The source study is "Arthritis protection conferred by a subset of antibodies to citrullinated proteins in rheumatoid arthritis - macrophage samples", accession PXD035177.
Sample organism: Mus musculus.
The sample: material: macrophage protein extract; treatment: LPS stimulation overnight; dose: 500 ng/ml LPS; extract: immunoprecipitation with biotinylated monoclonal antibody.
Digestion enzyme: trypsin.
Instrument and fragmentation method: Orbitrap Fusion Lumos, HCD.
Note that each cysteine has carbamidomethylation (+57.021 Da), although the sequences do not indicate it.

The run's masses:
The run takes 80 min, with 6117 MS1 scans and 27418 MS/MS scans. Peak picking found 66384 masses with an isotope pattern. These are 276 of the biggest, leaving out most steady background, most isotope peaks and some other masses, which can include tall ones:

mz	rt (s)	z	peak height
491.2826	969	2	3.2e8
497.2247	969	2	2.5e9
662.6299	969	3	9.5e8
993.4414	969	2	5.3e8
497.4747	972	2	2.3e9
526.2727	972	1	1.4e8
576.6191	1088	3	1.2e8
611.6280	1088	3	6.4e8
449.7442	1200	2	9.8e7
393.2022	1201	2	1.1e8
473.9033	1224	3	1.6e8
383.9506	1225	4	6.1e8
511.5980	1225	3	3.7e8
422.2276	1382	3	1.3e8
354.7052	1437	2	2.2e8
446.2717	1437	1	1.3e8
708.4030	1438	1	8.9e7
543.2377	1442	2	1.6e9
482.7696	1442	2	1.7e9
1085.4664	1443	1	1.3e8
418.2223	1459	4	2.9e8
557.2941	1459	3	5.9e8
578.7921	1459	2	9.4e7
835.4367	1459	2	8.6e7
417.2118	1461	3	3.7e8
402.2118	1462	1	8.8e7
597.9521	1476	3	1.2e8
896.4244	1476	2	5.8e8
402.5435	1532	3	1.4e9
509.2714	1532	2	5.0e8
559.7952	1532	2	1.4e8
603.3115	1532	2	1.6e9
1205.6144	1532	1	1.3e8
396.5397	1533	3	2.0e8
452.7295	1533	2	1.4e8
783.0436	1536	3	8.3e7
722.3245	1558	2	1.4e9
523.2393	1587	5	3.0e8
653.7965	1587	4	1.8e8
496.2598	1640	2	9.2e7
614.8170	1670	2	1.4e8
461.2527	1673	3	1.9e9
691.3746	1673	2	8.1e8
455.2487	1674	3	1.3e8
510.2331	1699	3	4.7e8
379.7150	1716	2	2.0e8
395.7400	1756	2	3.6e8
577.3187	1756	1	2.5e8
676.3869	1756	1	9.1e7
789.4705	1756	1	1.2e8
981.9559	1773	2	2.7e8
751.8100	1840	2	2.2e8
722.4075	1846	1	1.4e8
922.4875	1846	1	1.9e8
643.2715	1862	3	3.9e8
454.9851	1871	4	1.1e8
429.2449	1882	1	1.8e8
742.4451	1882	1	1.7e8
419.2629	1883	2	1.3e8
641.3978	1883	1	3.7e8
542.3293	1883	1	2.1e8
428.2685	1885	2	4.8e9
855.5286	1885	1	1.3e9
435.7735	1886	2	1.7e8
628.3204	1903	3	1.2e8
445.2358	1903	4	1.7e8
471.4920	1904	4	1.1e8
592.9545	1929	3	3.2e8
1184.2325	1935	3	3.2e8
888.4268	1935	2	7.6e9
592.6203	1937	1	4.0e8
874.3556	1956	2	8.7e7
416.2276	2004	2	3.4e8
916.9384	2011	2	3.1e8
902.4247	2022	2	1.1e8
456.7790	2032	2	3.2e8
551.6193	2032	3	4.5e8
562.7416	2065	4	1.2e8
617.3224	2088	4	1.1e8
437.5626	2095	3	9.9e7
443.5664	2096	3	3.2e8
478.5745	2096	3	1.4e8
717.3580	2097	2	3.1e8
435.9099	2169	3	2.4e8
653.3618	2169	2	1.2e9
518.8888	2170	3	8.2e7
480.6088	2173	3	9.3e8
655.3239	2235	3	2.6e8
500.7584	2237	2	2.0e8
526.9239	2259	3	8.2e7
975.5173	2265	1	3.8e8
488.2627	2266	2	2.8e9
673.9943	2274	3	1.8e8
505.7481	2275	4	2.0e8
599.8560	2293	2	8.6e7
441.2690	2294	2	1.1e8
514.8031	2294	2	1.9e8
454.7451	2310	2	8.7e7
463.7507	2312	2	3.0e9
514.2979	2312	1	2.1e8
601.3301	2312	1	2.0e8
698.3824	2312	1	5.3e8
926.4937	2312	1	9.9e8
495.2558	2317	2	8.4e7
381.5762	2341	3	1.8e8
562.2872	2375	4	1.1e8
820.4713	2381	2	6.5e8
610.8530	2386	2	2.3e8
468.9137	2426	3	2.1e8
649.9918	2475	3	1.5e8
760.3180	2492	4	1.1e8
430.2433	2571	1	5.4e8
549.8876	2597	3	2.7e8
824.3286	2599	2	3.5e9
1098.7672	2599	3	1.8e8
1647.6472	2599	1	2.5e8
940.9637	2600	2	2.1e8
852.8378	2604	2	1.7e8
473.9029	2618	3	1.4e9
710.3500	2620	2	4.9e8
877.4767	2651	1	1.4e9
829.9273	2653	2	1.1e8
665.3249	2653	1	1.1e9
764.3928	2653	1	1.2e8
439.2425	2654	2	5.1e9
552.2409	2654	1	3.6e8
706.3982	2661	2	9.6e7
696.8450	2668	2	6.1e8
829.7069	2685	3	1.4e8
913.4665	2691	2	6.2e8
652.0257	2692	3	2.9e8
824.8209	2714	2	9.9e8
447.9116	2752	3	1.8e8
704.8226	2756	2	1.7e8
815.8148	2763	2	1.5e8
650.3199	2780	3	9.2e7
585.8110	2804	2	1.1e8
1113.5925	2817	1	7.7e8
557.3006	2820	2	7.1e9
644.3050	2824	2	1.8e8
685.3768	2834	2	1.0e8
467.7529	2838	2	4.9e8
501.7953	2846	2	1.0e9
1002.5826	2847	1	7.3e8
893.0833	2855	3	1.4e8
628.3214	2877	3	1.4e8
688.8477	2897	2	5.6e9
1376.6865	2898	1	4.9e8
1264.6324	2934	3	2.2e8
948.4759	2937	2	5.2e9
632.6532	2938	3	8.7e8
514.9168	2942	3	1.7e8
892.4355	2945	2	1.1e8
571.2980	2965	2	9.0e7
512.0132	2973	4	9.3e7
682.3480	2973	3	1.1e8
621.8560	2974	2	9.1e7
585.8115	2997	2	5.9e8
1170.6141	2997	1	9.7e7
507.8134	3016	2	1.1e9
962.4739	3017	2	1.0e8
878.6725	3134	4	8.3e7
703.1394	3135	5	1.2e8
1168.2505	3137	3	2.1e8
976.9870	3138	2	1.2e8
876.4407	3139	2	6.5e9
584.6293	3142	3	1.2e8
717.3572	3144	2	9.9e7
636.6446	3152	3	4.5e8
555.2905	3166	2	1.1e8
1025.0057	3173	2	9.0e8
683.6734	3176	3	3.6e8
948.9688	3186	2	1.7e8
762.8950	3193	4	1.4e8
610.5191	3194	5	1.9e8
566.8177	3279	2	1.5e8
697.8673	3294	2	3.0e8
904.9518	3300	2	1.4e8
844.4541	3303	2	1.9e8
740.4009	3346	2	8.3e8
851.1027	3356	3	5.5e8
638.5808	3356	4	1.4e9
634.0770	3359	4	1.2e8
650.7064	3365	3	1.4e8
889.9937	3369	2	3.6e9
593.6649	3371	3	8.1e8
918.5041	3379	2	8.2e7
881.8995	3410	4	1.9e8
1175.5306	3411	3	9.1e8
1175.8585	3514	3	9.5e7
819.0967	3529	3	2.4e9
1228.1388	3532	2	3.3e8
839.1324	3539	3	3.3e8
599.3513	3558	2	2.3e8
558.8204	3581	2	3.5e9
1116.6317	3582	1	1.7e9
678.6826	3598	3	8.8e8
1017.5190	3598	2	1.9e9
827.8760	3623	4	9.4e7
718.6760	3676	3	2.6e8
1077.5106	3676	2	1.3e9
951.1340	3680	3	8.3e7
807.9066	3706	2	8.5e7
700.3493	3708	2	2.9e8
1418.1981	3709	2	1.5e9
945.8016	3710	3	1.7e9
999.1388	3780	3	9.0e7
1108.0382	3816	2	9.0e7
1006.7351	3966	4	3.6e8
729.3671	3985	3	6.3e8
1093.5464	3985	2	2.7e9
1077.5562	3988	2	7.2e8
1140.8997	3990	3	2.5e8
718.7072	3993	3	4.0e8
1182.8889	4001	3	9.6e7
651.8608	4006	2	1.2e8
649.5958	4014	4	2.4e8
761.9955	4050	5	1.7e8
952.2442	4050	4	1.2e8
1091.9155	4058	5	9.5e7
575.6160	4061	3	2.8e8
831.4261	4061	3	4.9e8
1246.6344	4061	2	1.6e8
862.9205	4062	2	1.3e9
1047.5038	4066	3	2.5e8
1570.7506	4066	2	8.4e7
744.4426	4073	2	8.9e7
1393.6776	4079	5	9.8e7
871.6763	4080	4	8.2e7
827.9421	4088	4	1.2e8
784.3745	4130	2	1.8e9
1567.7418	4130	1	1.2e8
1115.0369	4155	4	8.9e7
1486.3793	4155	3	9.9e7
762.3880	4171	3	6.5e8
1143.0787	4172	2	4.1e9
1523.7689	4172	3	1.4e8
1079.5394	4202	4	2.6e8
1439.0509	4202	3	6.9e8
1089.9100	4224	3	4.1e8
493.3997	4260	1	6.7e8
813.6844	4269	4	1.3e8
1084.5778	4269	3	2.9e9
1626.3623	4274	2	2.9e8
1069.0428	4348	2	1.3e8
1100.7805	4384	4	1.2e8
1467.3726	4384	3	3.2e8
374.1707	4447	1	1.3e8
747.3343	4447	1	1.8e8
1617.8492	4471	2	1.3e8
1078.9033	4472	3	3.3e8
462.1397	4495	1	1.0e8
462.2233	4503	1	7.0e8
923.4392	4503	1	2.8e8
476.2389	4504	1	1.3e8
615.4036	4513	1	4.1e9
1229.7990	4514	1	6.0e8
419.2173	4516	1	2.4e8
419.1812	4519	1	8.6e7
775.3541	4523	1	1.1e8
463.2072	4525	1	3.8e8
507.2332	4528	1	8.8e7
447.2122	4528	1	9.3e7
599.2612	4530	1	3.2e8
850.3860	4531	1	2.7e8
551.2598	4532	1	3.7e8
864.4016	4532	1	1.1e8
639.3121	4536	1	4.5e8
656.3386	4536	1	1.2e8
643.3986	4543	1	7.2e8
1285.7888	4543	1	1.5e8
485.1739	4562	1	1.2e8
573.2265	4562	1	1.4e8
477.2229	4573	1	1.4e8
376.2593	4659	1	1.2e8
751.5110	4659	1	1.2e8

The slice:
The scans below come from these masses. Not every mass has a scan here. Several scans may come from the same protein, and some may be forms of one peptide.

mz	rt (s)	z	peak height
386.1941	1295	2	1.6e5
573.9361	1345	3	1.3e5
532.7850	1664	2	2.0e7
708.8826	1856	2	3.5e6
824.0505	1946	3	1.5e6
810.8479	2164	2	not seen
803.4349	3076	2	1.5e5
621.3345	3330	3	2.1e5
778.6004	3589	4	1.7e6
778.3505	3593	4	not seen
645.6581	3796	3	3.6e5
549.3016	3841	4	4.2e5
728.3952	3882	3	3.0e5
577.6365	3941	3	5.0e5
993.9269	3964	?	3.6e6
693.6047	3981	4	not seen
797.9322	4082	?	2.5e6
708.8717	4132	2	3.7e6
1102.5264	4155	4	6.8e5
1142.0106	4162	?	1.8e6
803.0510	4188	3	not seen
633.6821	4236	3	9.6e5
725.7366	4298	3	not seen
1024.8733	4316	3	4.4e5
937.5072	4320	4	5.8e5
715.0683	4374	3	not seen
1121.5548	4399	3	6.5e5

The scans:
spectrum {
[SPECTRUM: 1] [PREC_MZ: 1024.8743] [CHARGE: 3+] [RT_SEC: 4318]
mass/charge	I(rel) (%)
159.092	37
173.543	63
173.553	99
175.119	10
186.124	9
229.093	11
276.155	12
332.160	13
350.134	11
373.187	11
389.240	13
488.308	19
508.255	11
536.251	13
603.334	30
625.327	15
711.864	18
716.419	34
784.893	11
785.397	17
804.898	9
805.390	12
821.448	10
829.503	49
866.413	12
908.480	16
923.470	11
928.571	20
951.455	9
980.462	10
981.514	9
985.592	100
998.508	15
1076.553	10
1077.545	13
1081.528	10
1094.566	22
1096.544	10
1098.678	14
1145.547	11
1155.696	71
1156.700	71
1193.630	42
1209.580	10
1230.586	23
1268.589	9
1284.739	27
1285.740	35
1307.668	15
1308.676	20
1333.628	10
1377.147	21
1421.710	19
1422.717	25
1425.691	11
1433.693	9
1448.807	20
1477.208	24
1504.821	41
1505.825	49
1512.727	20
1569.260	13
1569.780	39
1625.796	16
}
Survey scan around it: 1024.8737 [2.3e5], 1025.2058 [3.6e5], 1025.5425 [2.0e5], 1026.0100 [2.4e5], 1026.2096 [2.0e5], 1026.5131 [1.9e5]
Marked peaks:
159.092 → Imm-W
229.093 → NN internal
276.155 → y2
350.134 → GYE internal
373.187 → VSW internal
389.240 → y3
488.308 → y4
603.334 → y5
625.327 → b6
716.419 → y6
784.893 → b14++
785.397 → b14++ iso1
804.898 → b15-NH3++
821.448 → b8
829.503 → y7
908.480 → b9
928.571 → y8
981.514 → y18-NH3++
985.592 → y9
1076.553 → b10-H2O
1094.566 → b10
1098.678 → y10
1155.696 → y11
1156.700 → y11 iso1
1193.630 → b11
1284.739 → y12
1285.740 → y12 iso1
1307.668 → b12
1308.676 → b12 iso1
1421.710 → b13
1422.717 → b13 iso1
1504.821 → y14
1505.825 → y14 iso1
1625.796 → b15
Candidate: VSLTSHPVSWVNNFGYEGLGVLLDVLEK (confidence 99%)

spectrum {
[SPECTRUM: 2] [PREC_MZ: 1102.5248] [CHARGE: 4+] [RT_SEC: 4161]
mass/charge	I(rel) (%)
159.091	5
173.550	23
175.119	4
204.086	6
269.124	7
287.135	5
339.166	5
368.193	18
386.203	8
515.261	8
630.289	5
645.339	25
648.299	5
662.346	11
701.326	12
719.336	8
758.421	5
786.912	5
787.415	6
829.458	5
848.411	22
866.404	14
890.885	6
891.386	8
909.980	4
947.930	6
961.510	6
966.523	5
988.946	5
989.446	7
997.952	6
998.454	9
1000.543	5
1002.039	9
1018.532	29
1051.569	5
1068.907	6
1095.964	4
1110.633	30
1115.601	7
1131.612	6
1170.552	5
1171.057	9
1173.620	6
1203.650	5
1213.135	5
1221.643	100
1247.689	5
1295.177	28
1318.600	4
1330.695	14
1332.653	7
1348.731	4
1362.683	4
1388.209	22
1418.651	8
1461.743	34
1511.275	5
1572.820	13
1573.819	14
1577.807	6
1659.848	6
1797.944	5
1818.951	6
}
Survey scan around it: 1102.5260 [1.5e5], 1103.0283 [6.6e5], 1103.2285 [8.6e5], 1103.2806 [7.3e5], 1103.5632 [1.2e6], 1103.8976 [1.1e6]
Marked peaks:
159.091 → Imm-W
175.119 → y1
662.346 → y6
786.912 → y14++
787.415 → y14++ iso1
890.885 → b15++
891.386 → b15++ iso1
961.510 → y8
988.946 → b17-H2O++
989.446 → b17-NH3++
997.952 → b17++
998.454 → b17++ iso1
1018.532 → y9
1131.612 → y10
1362.683 → y12
1572.820 → y14
1573.819 → y14 iso1
1659.848 → y15
Candidate: QISHTEMEHEVACLDITPLGDSNGLSPLCAIGLWTDISAR (confidence 90%)

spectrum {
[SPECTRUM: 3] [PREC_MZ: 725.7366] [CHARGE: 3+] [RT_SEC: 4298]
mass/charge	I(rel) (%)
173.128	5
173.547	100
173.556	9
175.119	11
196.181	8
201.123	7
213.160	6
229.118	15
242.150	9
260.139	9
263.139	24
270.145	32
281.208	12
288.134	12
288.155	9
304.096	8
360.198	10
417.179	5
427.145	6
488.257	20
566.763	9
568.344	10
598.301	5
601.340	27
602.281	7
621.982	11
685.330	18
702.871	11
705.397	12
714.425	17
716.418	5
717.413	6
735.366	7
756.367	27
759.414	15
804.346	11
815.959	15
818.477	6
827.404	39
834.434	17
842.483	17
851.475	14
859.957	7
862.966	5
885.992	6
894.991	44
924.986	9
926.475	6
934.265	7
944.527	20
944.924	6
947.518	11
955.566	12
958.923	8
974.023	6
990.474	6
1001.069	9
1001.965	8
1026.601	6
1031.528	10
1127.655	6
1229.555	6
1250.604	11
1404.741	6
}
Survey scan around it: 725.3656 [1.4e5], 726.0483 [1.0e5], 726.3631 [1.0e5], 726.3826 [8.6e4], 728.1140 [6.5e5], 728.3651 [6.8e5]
Marked peaks:
270.145 → b3-H2O
288.155 → b3
702.871 → y13++
717.413 → y7
759.414 → y14++
815.959 → y15++
851.475 → y16++
885.992 → y17-H2O++
894.991 → y17++
944.527 → y18++
1001.069 → y19++
1404.741 → y13
Candidate: SSLVSALLGEMEKLEGVVSVK (confidence 90%)
Likely also present: TWWNQFSVTALQLLQANR/3 at m/z 726.05, with y1 175.119, b2 288.134, y3 360.198, y4 488.257, y5 601.340, y6 714.425, y7 842.483, y8 955.566, y9 1026.601, y10 1127.655

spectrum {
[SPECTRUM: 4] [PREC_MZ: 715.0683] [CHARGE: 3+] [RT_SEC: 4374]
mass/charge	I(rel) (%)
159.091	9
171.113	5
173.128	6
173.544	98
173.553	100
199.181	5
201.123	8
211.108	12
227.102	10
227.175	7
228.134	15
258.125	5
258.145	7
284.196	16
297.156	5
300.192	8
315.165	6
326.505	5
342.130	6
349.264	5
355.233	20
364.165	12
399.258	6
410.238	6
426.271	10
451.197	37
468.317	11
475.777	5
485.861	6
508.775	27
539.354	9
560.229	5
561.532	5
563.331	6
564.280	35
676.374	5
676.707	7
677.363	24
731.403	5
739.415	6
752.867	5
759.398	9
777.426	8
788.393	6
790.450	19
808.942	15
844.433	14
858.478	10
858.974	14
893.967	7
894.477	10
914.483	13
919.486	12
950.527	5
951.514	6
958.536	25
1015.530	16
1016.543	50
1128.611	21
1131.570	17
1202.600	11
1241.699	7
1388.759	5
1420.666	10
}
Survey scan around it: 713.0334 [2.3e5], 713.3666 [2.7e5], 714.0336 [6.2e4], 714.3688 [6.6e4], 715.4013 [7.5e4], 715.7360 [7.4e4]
Marked peaks:
211.108 → b2-NH3
228.134 → b2
297.156 → b3-H2O
300.192 → SIV internal
315.165 → b3
399.258 → SIVV internal
410.238 → b4-H2O
563.331 → y4
777.426 → y6
808.942 → y13++
858.478 → y14++
858.974 → y14++ iso1
914.483 → y7
958.536 → y16++
1015.530 → y8
1128.611 → y9
1241.699 → y10
1388.759 → y11
Candidate: VQSIVVEFILTHVDQLFR (confidence 99%)

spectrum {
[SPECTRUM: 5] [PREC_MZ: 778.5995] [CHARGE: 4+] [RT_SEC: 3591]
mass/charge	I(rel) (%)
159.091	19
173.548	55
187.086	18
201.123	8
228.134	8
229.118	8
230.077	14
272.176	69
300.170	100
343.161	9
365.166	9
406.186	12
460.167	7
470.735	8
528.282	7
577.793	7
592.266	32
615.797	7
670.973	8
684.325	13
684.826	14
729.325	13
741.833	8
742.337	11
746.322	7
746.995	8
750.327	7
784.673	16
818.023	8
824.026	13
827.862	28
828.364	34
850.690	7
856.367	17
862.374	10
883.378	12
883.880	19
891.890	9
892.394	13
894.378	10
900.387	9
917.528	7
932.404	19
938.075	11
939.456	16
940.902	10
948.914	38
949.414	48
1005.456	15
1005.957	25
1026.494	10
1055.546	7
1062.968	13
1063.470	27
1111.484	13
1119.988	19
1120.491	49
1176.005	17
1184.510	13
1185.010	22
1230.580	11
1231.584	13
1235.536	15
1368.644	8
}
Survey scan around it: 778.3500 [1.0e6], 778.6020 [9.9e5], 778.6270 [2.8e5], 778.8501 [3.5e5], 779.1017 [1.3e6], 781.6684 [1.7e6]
Marked peaks:
159.091 → Imm-W
201.123 → LD-CO internal
228.134 → LN internal
229.118 → LD internal
230.077 → DN internal
272.176 → a2
300.170 → b2
343.161 → LDN internal
365.166 → y5++
406.186 → y3
460.167 → DNTE internal
528.282 → b4
592.266 → y4
615.797 → y10++
684.325 → y11++
684.826 → y11++ iso1
729.325 → y5
741.833 → y12++
742.337 → y12++ iso1
746.995 → y19+++
827.862 → y14++
828.364 → y14++ iso1
883.378 → y15-NH3++
883.880 → y15-NH3++ iso1
891.890 → y15++
892.394 → y15++ iso1
939.456 → y7
940.902 → b16++
948.914 → y16++
949.414 → y16++ iso1
1005.456 → y17++
1005.957 → y17++ iso1
1026.494 → y8
1062.968 → y18++
1063.470 → y18++ iso1
1111.484 → y19-NH3++
1119.988 → y19++
1120.491 → y19++ iso1
1176.005 → y20-NH3++
1184.510 → y20++
1185.010 → y20++ iso1
1230.580 → y10
1231.584 → y10 iso1
Candidate: LWLDNTENDLNQGDDHGFSPLHWACR with an M+1 precursor (confidence 85%)

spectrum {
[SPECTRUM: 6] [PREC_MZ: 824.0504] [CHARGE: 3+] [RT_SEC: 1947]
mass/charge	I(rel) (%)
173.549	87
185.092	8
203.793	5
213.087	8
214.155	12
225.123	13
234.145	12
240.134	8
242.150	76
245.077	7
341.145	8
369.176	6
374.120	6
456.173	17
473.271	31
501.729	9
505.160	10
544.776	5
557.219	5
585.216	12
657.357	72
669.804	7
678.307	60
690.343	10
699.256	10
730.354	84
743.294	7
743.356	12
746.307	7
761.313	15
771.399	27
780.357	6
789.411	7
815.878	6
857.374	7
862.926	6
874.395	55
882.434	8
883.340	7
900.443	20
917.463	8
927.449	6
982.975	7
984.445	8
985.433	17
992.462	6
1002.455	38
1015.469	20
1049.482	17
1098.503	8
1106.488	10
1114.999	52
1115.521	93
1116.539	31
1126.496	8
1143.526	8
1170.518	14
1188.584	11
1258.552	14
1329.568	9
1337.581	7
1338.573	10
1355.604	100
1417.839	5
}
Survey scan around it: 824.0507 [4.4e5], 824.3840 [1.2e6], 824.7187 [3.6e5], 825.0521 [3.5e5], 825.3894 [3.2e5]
Marked peaks:
185.092 → PS internal
213.087 → PD internal
214.155 → a2
225.123 → b2-NH3
234.145 → y2
240.134 → PAA internal
242.150 → b2
245.077 → DE internal
341.145 → PDQ internal
374.120 → DEE internal
456.173 → PDQD internal
473.271 → y5
501.729 → b8++
505.160 → MDEE internal
585.216 → PDQDE internal
657.357 → y7
678.307 → y13++
699.256 → PDQDEN internal
746.307 → b6
771.399 → y8
857.374 → b7-NH3
862.926 → y16++
874.395 → b7
882.434 → y9-H2O
900.443 → y9
927.449 → y17++
984.445 → b8-H2O
985.433 → b8-NH3
1002.455 → b8
1015.469 → y10
1049.482 → y19++
1098.503 → b9-NH3
1106.488 → y20-NH3++
1114.999 → y20++
1126.496 → y11-NH3
1143.526 → y11
1170.518 → y21-NH3++
1258.552 → y12
1338.573 → y13-NH3
1355.604 → y13
Candidate: IQMDEEKQIPDQDENPSPAASK (confidence 99%)

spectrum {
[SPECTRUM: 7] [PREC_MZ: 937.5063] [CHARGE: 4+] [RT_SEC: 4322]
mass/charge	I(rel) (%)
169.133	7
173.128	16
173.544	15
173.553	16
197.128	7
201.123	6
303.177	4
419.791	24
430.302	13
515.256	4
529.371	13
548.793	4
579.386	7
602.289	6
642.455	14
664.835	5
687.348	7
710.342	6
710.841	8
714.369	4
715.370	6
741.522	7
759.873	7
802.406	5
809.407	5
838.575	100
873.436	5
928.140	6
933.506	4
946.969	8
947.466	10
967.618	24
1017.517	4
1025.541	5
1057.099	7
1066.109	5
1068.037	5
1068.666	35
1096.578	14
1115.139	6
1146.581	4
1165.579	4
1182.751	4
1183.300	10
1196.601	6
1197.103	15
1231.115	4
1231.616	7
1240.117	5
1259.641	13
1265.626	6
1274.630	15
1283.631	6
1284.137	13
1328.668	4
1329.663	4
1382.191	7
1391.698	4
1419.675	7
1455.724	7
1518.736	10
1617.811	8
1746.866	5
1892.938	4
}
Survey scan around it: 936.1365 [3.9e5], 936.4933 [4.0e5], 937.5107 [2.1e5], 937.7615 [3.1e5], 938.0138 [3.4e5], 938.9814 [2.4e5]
Marked peaks:
169.133 → PV-CO internal
173.128 → a2
197.128 → PV internal
201.123 → b2
419.791 → y8++
430.302 → y4
529.371 → y5
548.793 → b10++
579.386 → PVIVGL internal
642.455 → y6
687.348 → b6
710.342 → b12++
710.841 → b12++ iso1
741.522 → y7
759.873 → b13++
809.407 → b14++
838.575 → y8
873.436 → b15++
946.969 → b16++
947.466 → b16++ iso1
967.618 → y9
1025.541 → b9
1057.099 → y19-NH3++
1068.037 → b18++
1068.666 → y10
1096.578 → b10
1115.139 → y20++
1196.601 → b20++
1197.103 → b20++ iso1
1231.115 → b21-H2O++
1231.616 → b21-NH3++
1240.117 → b21++
1259.641 → b11
1274.630 → b22-H2O++
1283.631 → b22++
1284.137 → b22++ iso1
1382.191 → b24-NH3++
1419.675 → b12
1518.736 → b13
1617.811 → b14
1892.938 → b16
Candidate: SLSVYHPQLAYCVVQFLEKESSLTEPVIVGLLK (confidence 99%)

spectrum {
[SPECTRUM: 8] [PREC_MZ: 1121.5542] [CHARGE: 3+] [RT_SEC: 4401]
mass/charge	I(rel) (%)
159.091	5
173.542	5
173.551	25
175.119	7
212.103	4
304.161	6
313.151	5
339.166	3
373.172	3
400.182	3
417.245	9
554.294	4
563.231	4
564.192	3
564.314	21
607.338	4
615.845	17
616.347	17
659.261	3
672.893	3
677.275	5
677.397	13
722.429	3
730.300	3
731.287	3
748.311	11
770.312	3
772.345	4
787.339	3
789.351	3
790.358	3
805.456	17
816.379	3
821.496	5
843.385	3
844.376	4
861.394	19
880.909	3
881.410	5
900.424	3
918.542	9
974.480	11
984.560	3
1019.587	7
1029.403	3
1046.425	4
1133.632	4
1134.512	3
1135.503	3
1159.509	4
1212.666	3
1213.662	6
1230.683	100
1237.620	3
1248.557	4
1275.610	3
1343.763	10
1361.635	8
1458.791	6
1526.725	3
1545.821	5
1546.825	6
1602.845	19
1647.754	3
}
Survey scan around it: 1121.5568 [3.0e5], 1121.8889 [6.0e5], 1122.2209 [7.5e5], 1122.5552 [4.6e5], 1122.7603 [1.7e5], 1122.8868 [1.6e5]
Marked peaks:
175.119 → y1
304.161 → y2
400.182 → NLGD internal
417.245 → y3
563.231 → b5
564.314 → y4
677.397 → y5
730.300 → b7-H2O
731.287 → b7-NH3
748.311 → b7
805.456 → y6
843.385 → b8-H2O
844.376 → b8-NH3
861.394 → b8
918.542 → y7
974.480 → b9
1019.587 → y8
1133.632 → y9
1134.512 → b10
1248.557 → b11
1361.635 → b12
1545.821 → y13
1546.825 → y13 iso1
1602.845 → y14
Candidate: AISCMGQIICNLGDNLGPDLSNTLQIFLER (confidence 99%)

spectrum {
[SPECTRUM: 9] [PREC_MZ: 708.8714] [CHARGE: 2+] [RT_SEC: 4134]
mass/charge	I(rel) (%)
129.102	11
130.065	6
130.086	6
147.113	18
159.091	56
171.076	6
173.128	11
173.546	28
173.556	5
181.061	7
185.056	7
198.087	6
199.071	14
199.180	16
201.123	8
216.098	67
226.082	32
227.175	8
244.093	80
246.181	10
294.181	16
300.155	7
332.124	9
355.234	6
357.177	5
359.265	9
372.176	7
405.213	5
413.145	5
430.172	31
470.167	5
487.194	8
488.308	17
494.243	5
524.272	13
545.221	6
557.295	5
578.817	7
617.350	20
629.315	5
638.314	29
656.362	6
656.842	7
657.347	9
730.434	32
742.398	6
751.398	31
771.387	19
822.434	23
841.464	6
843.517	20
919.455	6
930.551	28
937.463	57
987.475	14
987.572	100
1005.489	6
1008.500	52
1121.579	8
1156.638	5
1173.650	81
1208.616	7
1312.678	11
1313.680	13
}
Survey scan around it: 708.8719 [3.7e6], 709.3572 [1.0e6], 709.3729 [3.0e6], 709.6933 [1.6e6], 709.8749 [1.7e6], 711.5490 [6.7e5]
Marked peaks:
129.102 → y1-H2O
130.086 → y1-NH3
147.113 → y1
159.091 → Imm-W
173.128 → SL-CO internal
199.180 → LL-CO internal
201.123 → SL internal
216.098 → a2
226.082 → b2-H2O
227.175 → LL internal
244.093 → b2
246.181 → y2
359.265 → y3
372.176 → LEE internal
413.145 → b3-NH3
430.172 → b3
470.167 → b4-NH3
487.194 → b4
488.308 → y4
578.817 → y10-NH3++
617.350 → y5
730.434 → y6
843.517 → y7
930.551 → y8
987.572 → y9
1173.650 → y10
Candidate: NEWGSLLEELVK (confidence 99%)

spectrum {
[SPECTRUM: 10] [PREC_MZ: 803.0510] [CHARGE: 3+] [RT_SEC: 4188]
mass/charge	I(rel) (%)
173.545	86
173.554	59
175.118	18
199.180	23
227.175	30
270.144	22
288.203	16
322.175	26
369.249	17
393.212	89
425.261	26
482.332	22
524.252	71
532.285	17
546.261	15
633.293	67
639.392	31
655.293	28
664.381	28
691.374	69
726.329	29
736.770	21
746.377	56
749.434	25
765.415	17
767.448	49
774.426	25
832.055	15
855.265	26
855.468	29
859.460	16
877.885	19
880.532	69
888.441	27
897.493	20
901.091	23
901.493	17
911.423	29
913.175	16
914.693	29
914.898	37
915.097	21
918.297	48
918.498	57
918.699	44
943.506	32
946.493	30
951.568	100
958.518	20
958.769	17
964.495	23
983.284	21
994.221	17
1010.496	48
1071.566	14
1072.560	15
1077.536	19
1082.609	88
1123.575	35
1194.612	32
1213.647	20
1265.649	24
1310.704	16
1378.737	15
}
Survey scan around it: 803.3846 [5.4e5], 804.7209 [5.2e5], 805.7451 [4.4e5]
Marked peaks:
175.118 → y1
546.261 → y5
633.293 → y6
746.377 → y7
859.460 → y8
946.493 → y9
1077.536 → y10
Candidate: ALYYWNNEYIMSLISDNAAR (confidence 90%)

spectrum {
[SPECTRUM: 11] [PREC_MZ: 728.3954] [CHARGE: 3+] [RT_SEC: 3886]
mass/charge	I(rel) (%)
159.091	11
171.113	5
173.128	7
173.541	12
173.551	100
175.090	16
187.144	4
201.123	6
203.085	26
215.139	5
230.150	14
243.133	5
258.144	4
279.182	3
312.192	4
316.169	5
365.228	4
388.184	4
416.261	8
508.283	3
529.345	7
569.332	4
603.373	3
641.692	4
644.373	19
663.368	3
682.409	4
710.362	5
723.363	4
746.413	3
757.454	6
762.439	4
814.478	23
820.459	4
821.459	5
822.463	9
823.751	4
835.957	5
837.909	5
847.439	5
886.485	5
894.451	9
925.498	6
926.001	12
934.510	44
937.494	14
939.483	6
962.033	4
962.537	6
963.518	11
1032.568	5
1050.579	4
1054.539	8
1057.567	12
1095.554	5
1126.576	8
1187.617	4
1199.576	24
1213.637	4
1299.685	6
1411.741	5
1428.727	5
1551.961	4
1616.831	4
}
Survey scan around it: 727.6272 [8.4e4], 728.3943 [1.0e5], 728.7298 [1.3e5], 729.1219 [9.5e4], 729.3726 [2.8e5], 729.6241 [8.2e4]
Marked peaks:
175.090 → a2
203.085 → b2
312.192 → LPT internal
316.169 → b3
416.261 → y3
529.345 → y4
569.332 → PTLKE internal
644.373 → y5
682.409 → PTLKEI internal
757.454 → y6
814.478 → y7
926.001 → y16-NH3++
934.510 → y16++
939.483 → b17-H2O++
1057.567 → y9
1299.685 → y11
1428.727 → y12
Candidate: AMLPTLKEIENEGLDIQLR (confidence 99%)

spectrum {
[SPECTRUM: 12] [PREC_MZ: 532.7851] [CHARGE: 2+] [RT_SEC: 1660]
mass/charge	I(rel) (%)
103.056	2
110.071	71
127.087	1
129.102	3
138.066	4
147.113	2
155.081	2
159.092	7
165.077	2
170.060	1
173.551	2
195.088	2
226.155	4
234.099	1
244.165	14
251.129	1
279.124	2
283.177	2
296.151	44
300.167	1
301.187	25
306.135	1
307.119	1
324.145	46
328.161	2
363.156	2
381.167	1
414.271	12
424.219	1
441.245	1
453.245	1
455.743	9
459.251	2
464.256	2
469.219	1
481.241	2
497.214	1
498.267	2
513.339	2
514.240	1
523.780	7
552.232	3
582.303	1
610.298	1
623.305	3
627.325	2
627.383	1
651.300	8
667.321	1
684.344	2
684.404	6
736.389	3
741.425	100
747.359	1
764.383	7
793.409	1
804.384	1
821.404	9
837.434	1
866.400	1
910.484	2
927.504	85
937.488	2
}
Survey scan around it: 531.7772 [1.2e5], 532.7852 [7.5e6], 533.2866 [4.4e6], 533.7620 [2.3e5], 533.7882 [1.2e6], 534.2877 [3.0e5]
Marked peaks:
110.071 → Imm-H
127.087 → GP-CO internal
129.102 → y1-H2O
147.113 → y1
155.081 → GP internal
159.092 → Imm-W
226.155 → y2-H2O
244.165 → y2
283.177 → y3-H2O
296.151 → a2
301.187 → y3
306.135 → b2-H2O
324.145 → b2
328.161 → GGNV internal
363.156 → b3-H2O
381.167 → b3
414.271 → y4
455.743 → y9-NH3++
464.256 → y9++
513.339 → y5
523.780 → p-H2O++
552.232 → b5
623.305 → a6
627.383 → y6
651.300 → b6
684.404 → y7
736.389 → a7
741.425 → y8
747.359 → b7-NH3
764.383 → b7
793.409 → a8
804.384 → b8-NH3
821.404 → b8
910.484 → y9-NH3
927.504 → y9
Candidate: HWGGNVLGPK (confidence 99%)

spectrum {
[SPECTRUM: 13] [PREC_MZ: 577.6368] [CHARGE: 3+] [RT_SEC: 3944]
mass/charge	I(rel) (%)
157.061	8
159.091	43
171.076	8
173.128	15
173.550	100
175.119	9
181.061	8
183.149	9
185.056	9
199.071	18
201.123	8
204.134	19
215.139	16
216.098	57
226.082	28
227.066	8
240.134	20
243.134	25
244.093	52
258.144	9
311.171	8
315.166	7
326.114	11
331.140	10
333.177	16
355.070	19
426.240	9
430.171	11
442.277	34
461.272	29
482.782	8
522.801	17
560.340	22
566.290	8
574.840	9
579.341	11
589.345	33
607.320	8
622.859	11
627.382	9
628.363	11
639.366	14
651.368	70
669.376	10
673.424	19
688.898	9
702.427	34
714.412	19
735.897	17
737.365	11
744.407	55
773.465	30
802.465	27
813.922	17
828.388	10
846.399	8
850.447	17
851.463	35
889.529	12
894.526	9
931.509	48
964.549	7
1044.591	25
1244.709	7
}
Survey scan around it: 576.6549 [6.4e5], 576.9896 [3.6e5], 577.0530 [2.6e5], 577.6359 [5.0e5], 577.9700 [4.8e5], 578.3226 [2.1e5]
Against scan 9, this peptide measures about 314.16 Da heavier. Recurring here: scan 9's b2 and b3. Moved by the same mass: scan 9's y1 to 461.272 (y4 here), y2 to 560.340 (y5 here), y3 to 673.424 (y6 here), y4 to 802.465 (y7 here), y5 to 931.509 (y8 here).
Marked peaks:
159.091 → Imm-W
173.128 → SL-CO internal
201.123 → SL internal
204.134 → y2
215.139 → LE-CO internal
216.098 → a2
226.082 → b2-H2O
227.066 → b2-NH3
240.134 → KE-H2O internal
243.134 → LE internal
244.093 → b2
258.144 → KE internal
315.166 → y3-H2O
331.140 → WGS internal
333.177 → y3
430.171 → b3
461.272 → y4
522.801 → y9++
560.340 → y5
579.341 → y10++
622.859 → y11++
651.368 → y12++
673.424 → y6
735.897 → y13-NH3++
744.407 → y13++
802.465 → y7
931.509 → y8
1044.591 → y9
1244.709 → y11
Candidate: NEWGSLLEELVKEGK (confidence 99%)

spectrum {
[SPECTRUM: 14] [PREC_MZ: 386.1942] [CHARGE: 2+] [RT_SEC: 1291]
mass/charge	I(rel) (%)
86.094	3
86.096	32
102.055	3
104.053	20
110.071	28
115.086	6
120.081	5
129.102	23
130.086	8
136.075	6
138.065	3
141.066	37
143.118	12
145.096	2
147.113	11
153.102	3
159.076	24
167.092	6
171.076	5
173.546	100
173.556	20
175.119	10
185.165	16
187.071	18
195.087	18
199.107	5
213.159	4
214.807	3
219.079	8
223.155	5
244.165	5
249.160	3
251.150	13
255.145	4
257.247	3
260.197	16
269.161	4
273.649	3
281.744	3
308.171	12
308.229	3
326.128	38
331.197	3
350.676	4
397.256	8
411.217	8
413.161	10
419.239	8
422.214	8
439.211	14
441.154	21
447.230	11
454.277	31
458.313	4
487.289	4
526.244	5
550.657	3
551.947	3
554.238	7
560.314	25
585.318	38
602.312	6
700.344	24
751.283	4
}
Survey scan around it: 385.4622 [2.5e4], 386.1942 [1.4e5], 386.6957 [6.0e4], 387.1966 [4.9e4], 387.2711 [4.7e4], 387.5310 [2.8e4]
Marked peaks:
86.096 → Imm-L/I
104.053 → Imm-M
110.071 → Imm-H
129.102 → y1-H2O
130.086 → y1-NH3
147.113 → y1
159.076 → a2
187.071 → b2
260.197 → y2
308.171 → GHL internal
326.128 → MGH internal
350.676 → y6++
397.256 → y3
439.211 → MGHL internal
441.154 → DMGH internal
454.277 → y4
585.318 → y5
700.344 → y6
Candidate: ADMGHLK (confidence 99%)

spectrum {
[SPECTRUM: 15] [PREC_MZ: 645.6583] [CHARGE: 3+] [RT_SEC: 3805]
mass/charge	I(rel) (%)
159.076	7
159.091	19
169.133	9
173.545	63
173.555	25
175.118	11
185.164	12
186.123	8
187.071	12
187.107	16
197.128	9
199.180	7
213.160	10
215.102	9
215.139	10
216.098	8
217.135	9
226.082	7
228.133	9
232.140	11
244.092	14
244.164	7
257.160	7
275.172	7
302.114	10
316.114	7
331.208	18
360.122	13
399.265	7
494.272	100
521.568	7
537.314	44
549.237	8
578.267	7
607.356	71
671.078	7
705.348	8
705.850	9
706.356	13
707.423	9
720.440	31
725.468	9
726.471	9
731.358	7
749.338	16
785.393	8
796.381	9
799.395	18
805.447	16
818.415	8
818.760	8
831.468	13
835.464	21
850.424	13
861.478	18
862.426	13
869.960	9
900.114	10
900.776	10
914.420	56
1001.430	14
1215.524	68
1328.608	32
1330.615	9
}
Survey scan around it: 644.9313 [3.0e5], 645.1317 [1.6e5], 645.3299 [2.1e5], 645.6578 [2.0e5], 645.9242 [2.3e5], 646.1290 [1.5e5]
Marked peaks:
159.076 → EG-CO internal
159.091 → Imm-W
175.118 → y1
187.071 → EG internal
187.107 → a2
215.102 → b2
232.140 → y2
302.114 → DW internal
331.208 → y3
494.272 → y4
607.356 → y5
720.440 → y6
799.395 → b7
835.464 → y7
914.420 → b8
1215.524 → b10
1328.608 → b11
Candidate: DVEREGLDWDLIYVGR (confidence 99%)

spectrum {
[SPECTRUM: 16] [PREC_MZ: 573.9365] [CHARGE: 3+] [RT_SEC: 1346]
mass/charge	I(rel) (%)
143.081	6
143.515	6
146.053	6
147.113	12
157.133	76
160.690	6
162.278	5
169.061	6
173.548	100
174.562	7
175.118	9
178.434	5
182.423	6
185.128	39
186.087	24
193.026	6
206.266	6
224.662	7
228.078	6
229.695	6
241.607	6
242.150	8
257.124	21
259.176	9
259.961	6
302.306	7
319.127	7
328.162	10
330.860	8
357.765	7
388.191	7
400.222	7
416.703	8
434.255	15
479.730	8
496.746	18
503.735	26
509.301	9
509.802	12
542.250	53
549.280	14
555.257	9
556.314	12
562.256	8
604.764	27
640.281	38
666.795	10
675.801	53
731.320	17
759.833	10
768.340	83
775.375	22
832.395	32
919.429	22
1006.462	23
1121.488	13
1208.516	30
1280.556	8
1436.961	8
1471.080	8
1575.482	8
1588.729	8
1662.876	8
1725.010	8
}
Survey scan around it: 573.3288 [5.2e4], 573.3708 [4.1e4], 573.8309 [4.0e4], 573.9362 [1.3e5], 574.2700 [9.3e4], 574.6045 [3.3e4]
Marked peaks:
143.081 → AA internal
157.133 → a2
175.118 → y1
185.128 → b2
186.087 → GQ internal
242.150 → b3
257.124 → GQA internal
328.162 → GQAA internal
388.191 → y6++
416.703 → y7++
434.255 → y3
503.735 → y9++
549.280 → y4
604.764 → y11++
640.281 → y12++
666.795 → y13-H2O++
675.801 → y13++
731.320 → y14-NH3++
759.833 → y15-NH3++
768.340 → y15++
775.375 → y6
832.395 → y7
919.429 → y8
1006.462 → y9
1121.488 → y10
1208.516 → y11
Candidate: ALGQAASDSSGPEDMKR (confidence 99%)

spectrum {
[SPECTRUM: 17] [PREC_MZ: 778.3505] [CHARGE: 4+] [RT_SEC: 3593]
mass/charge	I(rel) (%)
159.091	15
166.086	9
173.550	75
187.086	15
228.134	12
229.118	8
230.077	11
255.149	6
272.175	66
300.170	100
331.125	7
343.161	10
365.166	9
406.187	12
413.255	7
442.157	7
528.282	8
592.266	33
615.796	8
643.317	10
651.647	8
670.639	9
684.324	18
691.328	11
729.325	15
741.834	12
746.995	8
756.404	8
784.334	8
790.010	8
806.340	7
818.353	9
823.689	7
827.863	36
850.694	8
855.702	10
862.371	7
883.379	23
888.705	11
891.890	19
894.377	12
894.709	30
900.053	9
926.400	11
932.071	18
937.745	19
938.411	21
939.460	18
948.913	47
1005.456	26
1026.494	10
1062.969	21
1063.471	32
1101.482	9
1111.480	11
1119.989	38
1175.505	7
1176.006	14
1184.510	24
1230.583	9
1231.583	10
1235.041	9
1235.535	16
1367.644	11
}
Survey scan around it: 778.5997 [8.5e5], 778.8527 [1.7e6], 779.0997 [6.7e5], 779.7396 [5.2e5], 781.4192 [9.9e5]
Marked peaks:
159.091 → Imm-W
228.134 → LN internal
229.118 → LD internal
230.077 → DN internal
272.175 → a2
300.170 → b2
331.125 → DNT internal
343.161 → LDN internal
365.166 → y5++
406.187 → y3
413.255 → b3
528.282 → b4
592.266 → y4
615.796 → y10++
670.639 → y17+++
684.324 → y11++
729.325 → y5
741.834 → y12++
746.995 → y19+++
790.010 → y20+++
823.689 → y21+++
827.863 → y14++
883.379 → y15-NH3++
891.890 → y15++
900.053 → y23+++
937.745 → y24+++
939.460 → y7
948.913 → y16++
1005.456 → y17++
1026.494 → y8
1062.969 → y18++
1063.471 → y18++ iso1
1101.482 → b9
1111.480 → y19-NH3++
1119.989 → y19++
1175.505 → y20-H2O++
1176.006 → y20-NH3++
1184.510 → y20++
1230.583 → y10
1231.583 → y10 iso1
1235.041 → y21++
1235.535 → y21++ iso1
1367.644 → y11
Candidate: LWLDNTENDLNQGDDHGFSPLHWACR (confidence 99%)

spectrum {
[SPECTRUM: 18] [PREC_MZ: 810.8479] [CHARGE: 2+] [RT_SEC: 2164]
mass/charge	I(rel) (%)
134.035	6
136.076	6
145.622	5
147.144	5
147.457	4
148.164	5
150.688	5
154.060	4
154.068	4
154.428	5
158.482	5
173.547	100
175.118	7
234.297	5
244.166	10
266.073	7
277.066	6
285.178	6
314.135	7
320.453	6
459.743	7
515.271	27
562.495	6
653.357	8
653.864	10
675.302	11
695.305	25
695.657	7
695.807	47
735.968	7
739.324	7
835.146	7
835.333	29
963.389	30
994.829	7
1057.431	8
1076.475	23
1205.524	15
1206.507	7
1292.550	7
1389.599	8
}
Marked peaks:
175.118 → y1
314.135 → PSE internal
515.271 → y4
675.302 → y5
695.305 → y11++
835.333 → y6
963.389 → y7
1076.475 → y8
1205.524 → y9
1292.550 → y10
1389.599 → y11
Candidate: GSSPSELQCCPGWR (confidence 99%)

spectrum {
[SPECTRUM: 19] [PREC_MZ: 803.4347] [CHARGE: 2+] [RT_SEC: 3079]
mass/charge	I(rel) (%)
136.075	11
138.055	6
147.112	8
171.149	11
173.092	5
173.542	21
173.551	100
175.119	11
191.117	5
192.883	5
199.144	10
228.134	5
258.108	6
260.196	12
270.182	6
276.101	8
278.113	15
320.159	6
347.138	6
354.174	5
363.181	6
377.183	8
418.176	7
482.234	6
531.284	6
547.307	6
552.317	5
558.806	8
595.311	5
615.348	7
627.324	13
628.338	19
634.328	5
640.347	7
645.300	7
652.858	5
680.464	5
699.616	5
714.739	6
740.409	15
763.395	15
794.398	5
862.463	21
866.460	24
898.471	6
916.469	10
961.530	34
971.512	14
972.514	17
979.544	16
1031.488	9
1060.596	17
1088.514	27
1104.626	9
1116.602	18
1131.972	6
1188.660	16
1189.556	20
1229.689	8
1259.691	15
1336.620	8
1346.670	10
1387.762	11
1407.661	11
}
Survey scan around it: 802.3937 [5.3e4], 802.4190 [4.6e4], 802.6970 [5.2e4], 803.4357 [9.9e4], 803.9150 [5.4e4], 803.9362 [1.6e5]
Marked peaks:
136.075 → Imm-Y
147.112 → y1
260.196 → y2
278.113 → b3
320.159 → GYV internal
377.183 → b4
558.806 → y10++
595.311 → y5
615.348 → y11++
627.324 → b6
740.409 → b7
866.460 → y8
898.471 → b9
961.530 → y9-H2O
979.544 → y9
1116.602 → y10
1229.689 → y11
1346.670 → b13
Candidate: GGYVLHIGTIYGN[Deamidated]LK (confidence 95%)

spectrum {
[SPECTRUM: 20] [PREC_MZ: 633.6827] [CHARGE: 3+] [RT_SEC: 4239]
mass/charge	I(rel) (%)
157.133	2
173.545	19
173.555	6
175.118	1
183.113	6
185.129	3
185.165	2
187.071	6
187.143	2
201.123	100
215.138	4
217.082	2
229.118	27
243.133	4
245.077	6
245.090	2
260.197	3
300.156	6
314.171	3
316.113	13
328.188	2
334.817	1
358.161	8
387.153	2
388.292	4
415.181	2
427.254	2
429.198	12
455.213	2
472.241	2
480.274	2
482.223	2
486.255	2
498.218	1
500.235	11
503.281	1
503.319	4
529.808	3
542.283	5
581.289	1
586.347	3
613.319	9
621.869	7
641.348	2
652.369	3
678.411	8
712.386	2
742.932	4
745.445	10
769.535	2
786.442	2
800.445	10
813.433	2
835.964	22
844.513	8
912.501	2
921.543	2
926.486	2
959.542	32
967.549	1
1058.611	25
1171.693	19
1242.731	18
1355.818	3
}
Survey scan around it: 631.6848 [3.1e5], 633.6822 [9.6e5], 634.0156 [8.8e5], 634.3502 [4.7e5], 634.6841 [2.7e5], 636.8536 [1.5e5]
Marked peaks:
157.133 → LA-CO internal
185.129 → LA internal
187.071 → AD internal
201.123 → a2
215.138 → EL-CO internal
217.082 → DE-CO internal
229.118 → b2
243.133 → EL internal
245.077 → DE internal
260.197 → y2
300.156 → b3
314.171 → ELA internal
316.113 → ADE internal
328.188 → LVD internal
358.161 → DEL internal
388.292 → y3
415.181 → b4
427.254 → ELAL internal
429.198 → LADE internal
480.274 → y8++
486.255 → LEDK internal
503.319 → y4
529.808 → y9++
586.347 → y10++
621.869 → y11++
678.411 → y12++
742.932 → y13++
745.445 → y6
800.445 → y14++
835.964 → y15++
844.513 → y7
959.542 → y8
1058.611 → y9
1171.693 → y10
1242.731 → y11
1355.818 → y12
Candidate: S[Formyl]LADELALVDVLEDKLK (confidence 75%) / [Formyl]-SLADELALVDVLEDKLK (confidence 10%)
The site of the modification is ambiguous.

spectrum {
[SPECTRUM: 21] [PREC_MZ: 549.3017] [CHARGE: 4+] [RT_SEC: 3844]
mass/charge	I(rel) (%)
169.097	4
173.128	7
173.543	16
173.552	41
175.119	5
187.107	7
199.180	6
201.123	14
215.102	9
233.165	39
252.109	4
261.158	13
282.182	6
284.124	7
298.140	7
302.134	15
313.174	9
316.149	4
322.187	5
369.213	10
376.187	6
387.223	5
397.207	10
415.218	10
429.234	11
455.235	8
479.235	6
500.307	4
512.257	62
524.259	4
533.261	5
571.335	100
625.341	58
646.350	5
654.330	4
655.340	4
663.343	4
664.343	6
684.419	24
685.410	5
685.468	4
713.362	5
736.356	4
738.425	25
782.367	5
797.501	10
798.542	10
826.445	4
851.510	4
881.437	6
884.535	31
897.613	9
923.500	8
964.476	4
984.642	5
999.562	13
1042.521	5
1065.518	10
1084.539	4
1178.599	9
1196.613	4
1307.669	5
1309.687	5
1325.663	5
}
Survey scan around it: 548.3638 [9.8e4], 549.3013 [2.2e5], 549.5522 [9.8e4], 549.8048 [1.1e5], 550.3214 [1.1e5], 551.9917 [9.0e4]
Marked peaks:
233.165 → a2
252.109 → GGH internal
261.158 → b2
298.140 → DLS-H2O internal
313.174 → y6++
316.149 → DLS internal
376.187 → b3
429.234 → LDLS internal
455.235 → y4
512.257 → y5
625.341 → y6
663.343 → b12-H2O++
738.425 → y7
826.445 → b7
851.510 → y8
1042.521 → b9
1325.663 → b12-H2O
Candidate: FLDLSLHDTVTTLILGGHNK (confidence 90%)

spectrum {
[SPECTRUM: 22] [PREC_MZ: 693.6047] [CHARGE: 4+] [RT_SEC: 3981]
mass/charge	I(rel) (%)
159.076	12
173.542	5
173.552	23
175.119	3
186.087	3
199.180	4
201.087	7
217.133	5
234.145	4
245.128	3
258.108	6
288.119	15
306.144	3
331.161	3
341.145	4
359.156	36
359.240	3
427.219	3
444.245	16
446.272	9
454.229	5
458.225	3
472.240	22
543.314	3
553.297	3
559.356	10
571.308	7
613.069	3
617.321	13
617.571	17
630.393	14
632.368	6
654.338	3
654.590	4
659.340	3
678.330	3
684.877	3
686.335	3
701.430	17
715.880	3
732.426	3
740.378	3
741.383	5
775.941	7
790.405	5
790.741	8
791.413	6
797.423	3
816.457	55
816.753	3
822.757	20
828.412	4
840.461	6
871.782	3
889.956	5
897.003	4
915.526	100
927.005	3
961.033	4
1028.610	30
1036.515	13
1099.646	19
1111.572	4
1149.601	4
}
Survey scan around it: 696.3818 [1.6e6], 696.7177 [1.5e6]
Marked peaks:
159.076 → b2
234.145 → y2
306.144 → b3
617.321 → y23++++
617.571 → y23++++ iso1
678.330 → y6
740.378 → y14++
741.383 → y21+++
790.405 → y22+++
790.741 → y22+++ iso1
791.413 → y7
822.757 → y23+++
871.782 → y24+++
889.956 → y17++
1036.515 → y10
1111.572 → y21++
1149.601 → y11
Candidate: SAFPFSDKLGELSDKIGSTIDDTISK (confidence 90%)

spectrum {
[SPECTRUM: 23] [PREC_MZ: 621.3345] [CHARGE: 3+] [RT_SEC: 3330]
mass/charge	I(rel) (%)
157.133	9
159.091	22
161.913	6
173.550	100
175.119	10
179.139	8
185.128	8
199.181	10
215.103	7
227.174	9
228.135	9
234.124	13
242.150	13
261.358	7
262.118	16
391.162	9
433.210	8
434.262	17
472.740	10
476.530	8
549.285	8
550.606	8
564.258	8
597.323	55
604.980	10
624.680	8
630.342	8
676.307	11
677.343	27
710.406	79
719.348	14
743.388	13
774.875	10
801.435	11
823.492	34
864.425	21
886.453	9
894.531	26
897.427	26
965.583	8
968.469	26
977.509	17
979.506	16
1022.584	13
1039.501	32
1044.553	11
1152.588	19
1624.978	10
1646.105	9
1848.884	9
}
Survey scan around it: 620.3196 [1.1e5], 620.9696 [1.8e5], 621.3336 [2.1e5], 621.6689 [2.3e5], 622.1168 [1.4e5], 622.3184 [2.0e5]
Marked peaks:
157.133 → AL-CO internal
185.128 → AL internal
199.181 → LI-CO internal
227.174 → LI internal
242.150 → LQ internal
434.262 → y4
549.285 → b4
597.323 → y5
677.343 → b5
710.406 → y6
823.492 → y7
894.531 → y8
897.427 → b7
968.469 → b8
1022.584 → y10
1039.501 → b9
1152.588 → b10
Candidate: KFCLQYGAALIYTSVK (confidence 99%)

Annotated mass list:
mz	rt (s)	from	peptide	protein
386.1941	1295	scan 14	ADMGHLK	Pcna (or a close relative)
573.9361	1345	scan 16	ALGQAASDSSGPEDMKR	Nomo1
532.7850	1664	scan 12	HWGGNVLGPK	Rpl7a
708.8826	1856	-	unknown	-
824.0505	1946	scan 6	IQMDEEKQIPDQDENPSPAASK	Stk10
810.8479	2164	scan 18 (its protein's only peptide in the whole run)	GSSPSELQCCPGWR	Scarf1 (rests on one peptide)
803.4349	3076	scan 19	GGYVLHIGTIYGN[Deamidated]LK	Aars1
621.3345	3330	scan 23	KFCLQYGAALIYTSVK	Dync1li1
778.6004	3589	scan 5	LWLDNTENDLNQGDDHGFSPLHWACR with an M+1 precursor	Ilk
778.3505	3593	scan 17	LWLDNTENDLNQGDDHGFSPLHWACR	Ilk
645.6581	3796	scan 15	DVEREGLDWDLIYVGR	Colgalt1
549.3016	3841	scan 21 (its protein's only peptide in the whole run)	FLDLSLHDTVTTLILGGHNK	Vps16 (rests on one peptide)
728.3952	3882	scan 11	AMLPTLKEIENEGLDIQLR	Diaph2
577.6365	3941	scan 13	NEWGSLLEELVKEGK	Pfkl
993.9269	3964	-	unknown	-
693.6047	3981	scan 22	SAFPFSDKLGELSDKIGSTIDDTISK	Clint1
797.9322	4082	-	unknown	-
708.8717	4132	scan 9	NEWGSLLEELVK	Pfkl
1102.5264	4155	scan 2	QISHTEMEHEVACLDITPLGDSNGLSPLCAIGLWTDISAR	Ddb1
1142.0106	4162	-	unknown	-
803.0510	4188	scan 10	ALYYWNNEYIMSLISDNAAR	Ppp2r5d
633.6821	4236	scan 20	S[Formyl]LADELALVDVLEDKLK (site uncertain)	Ldhb
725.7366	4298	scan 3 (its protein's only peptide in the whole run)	SSLVSALLGEMEKLEGVVSVK	Abcc3 (rests on one peptide)
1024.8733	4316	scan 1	VSLTSHPVSWVNNFGYEGLGVLLDVLEK	Diaph2
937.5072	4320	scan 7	SLSVYHPQLAYCVVQFLEKESSLTEPVIVGLLK	Ppp2r5d
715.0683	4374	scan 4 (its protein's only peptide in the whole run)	VQSIVVEFILTHVDQLFR	Arhgap30 (rests on one peptide)
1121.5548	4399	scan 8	AISCMGQIICNLGDNLGPDLSNTLQIFLER	Cand1

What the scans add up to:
- Scans 1 and 11: 2 peptides of Protein diaphanous homolog 2 (Diaph2, O70566). These scans cover residues 187-214 and 359-377 of its 1098 residues.
- Scans 7 and 10: 2 peptides of Serine/threonine-protein phosphatase 2A 56 kDa regulatory subunit (Ppp2r5d, Q7TNL5). These scans cover residues 328-360 and 415-434 of its 595 residues.
- Scans 9 and 13: 2 peptides of ATP-dependent 6-phosphofructokinase, liver type (Pfkl, P12382). These scans cover residues 130-144 of its 780 residues.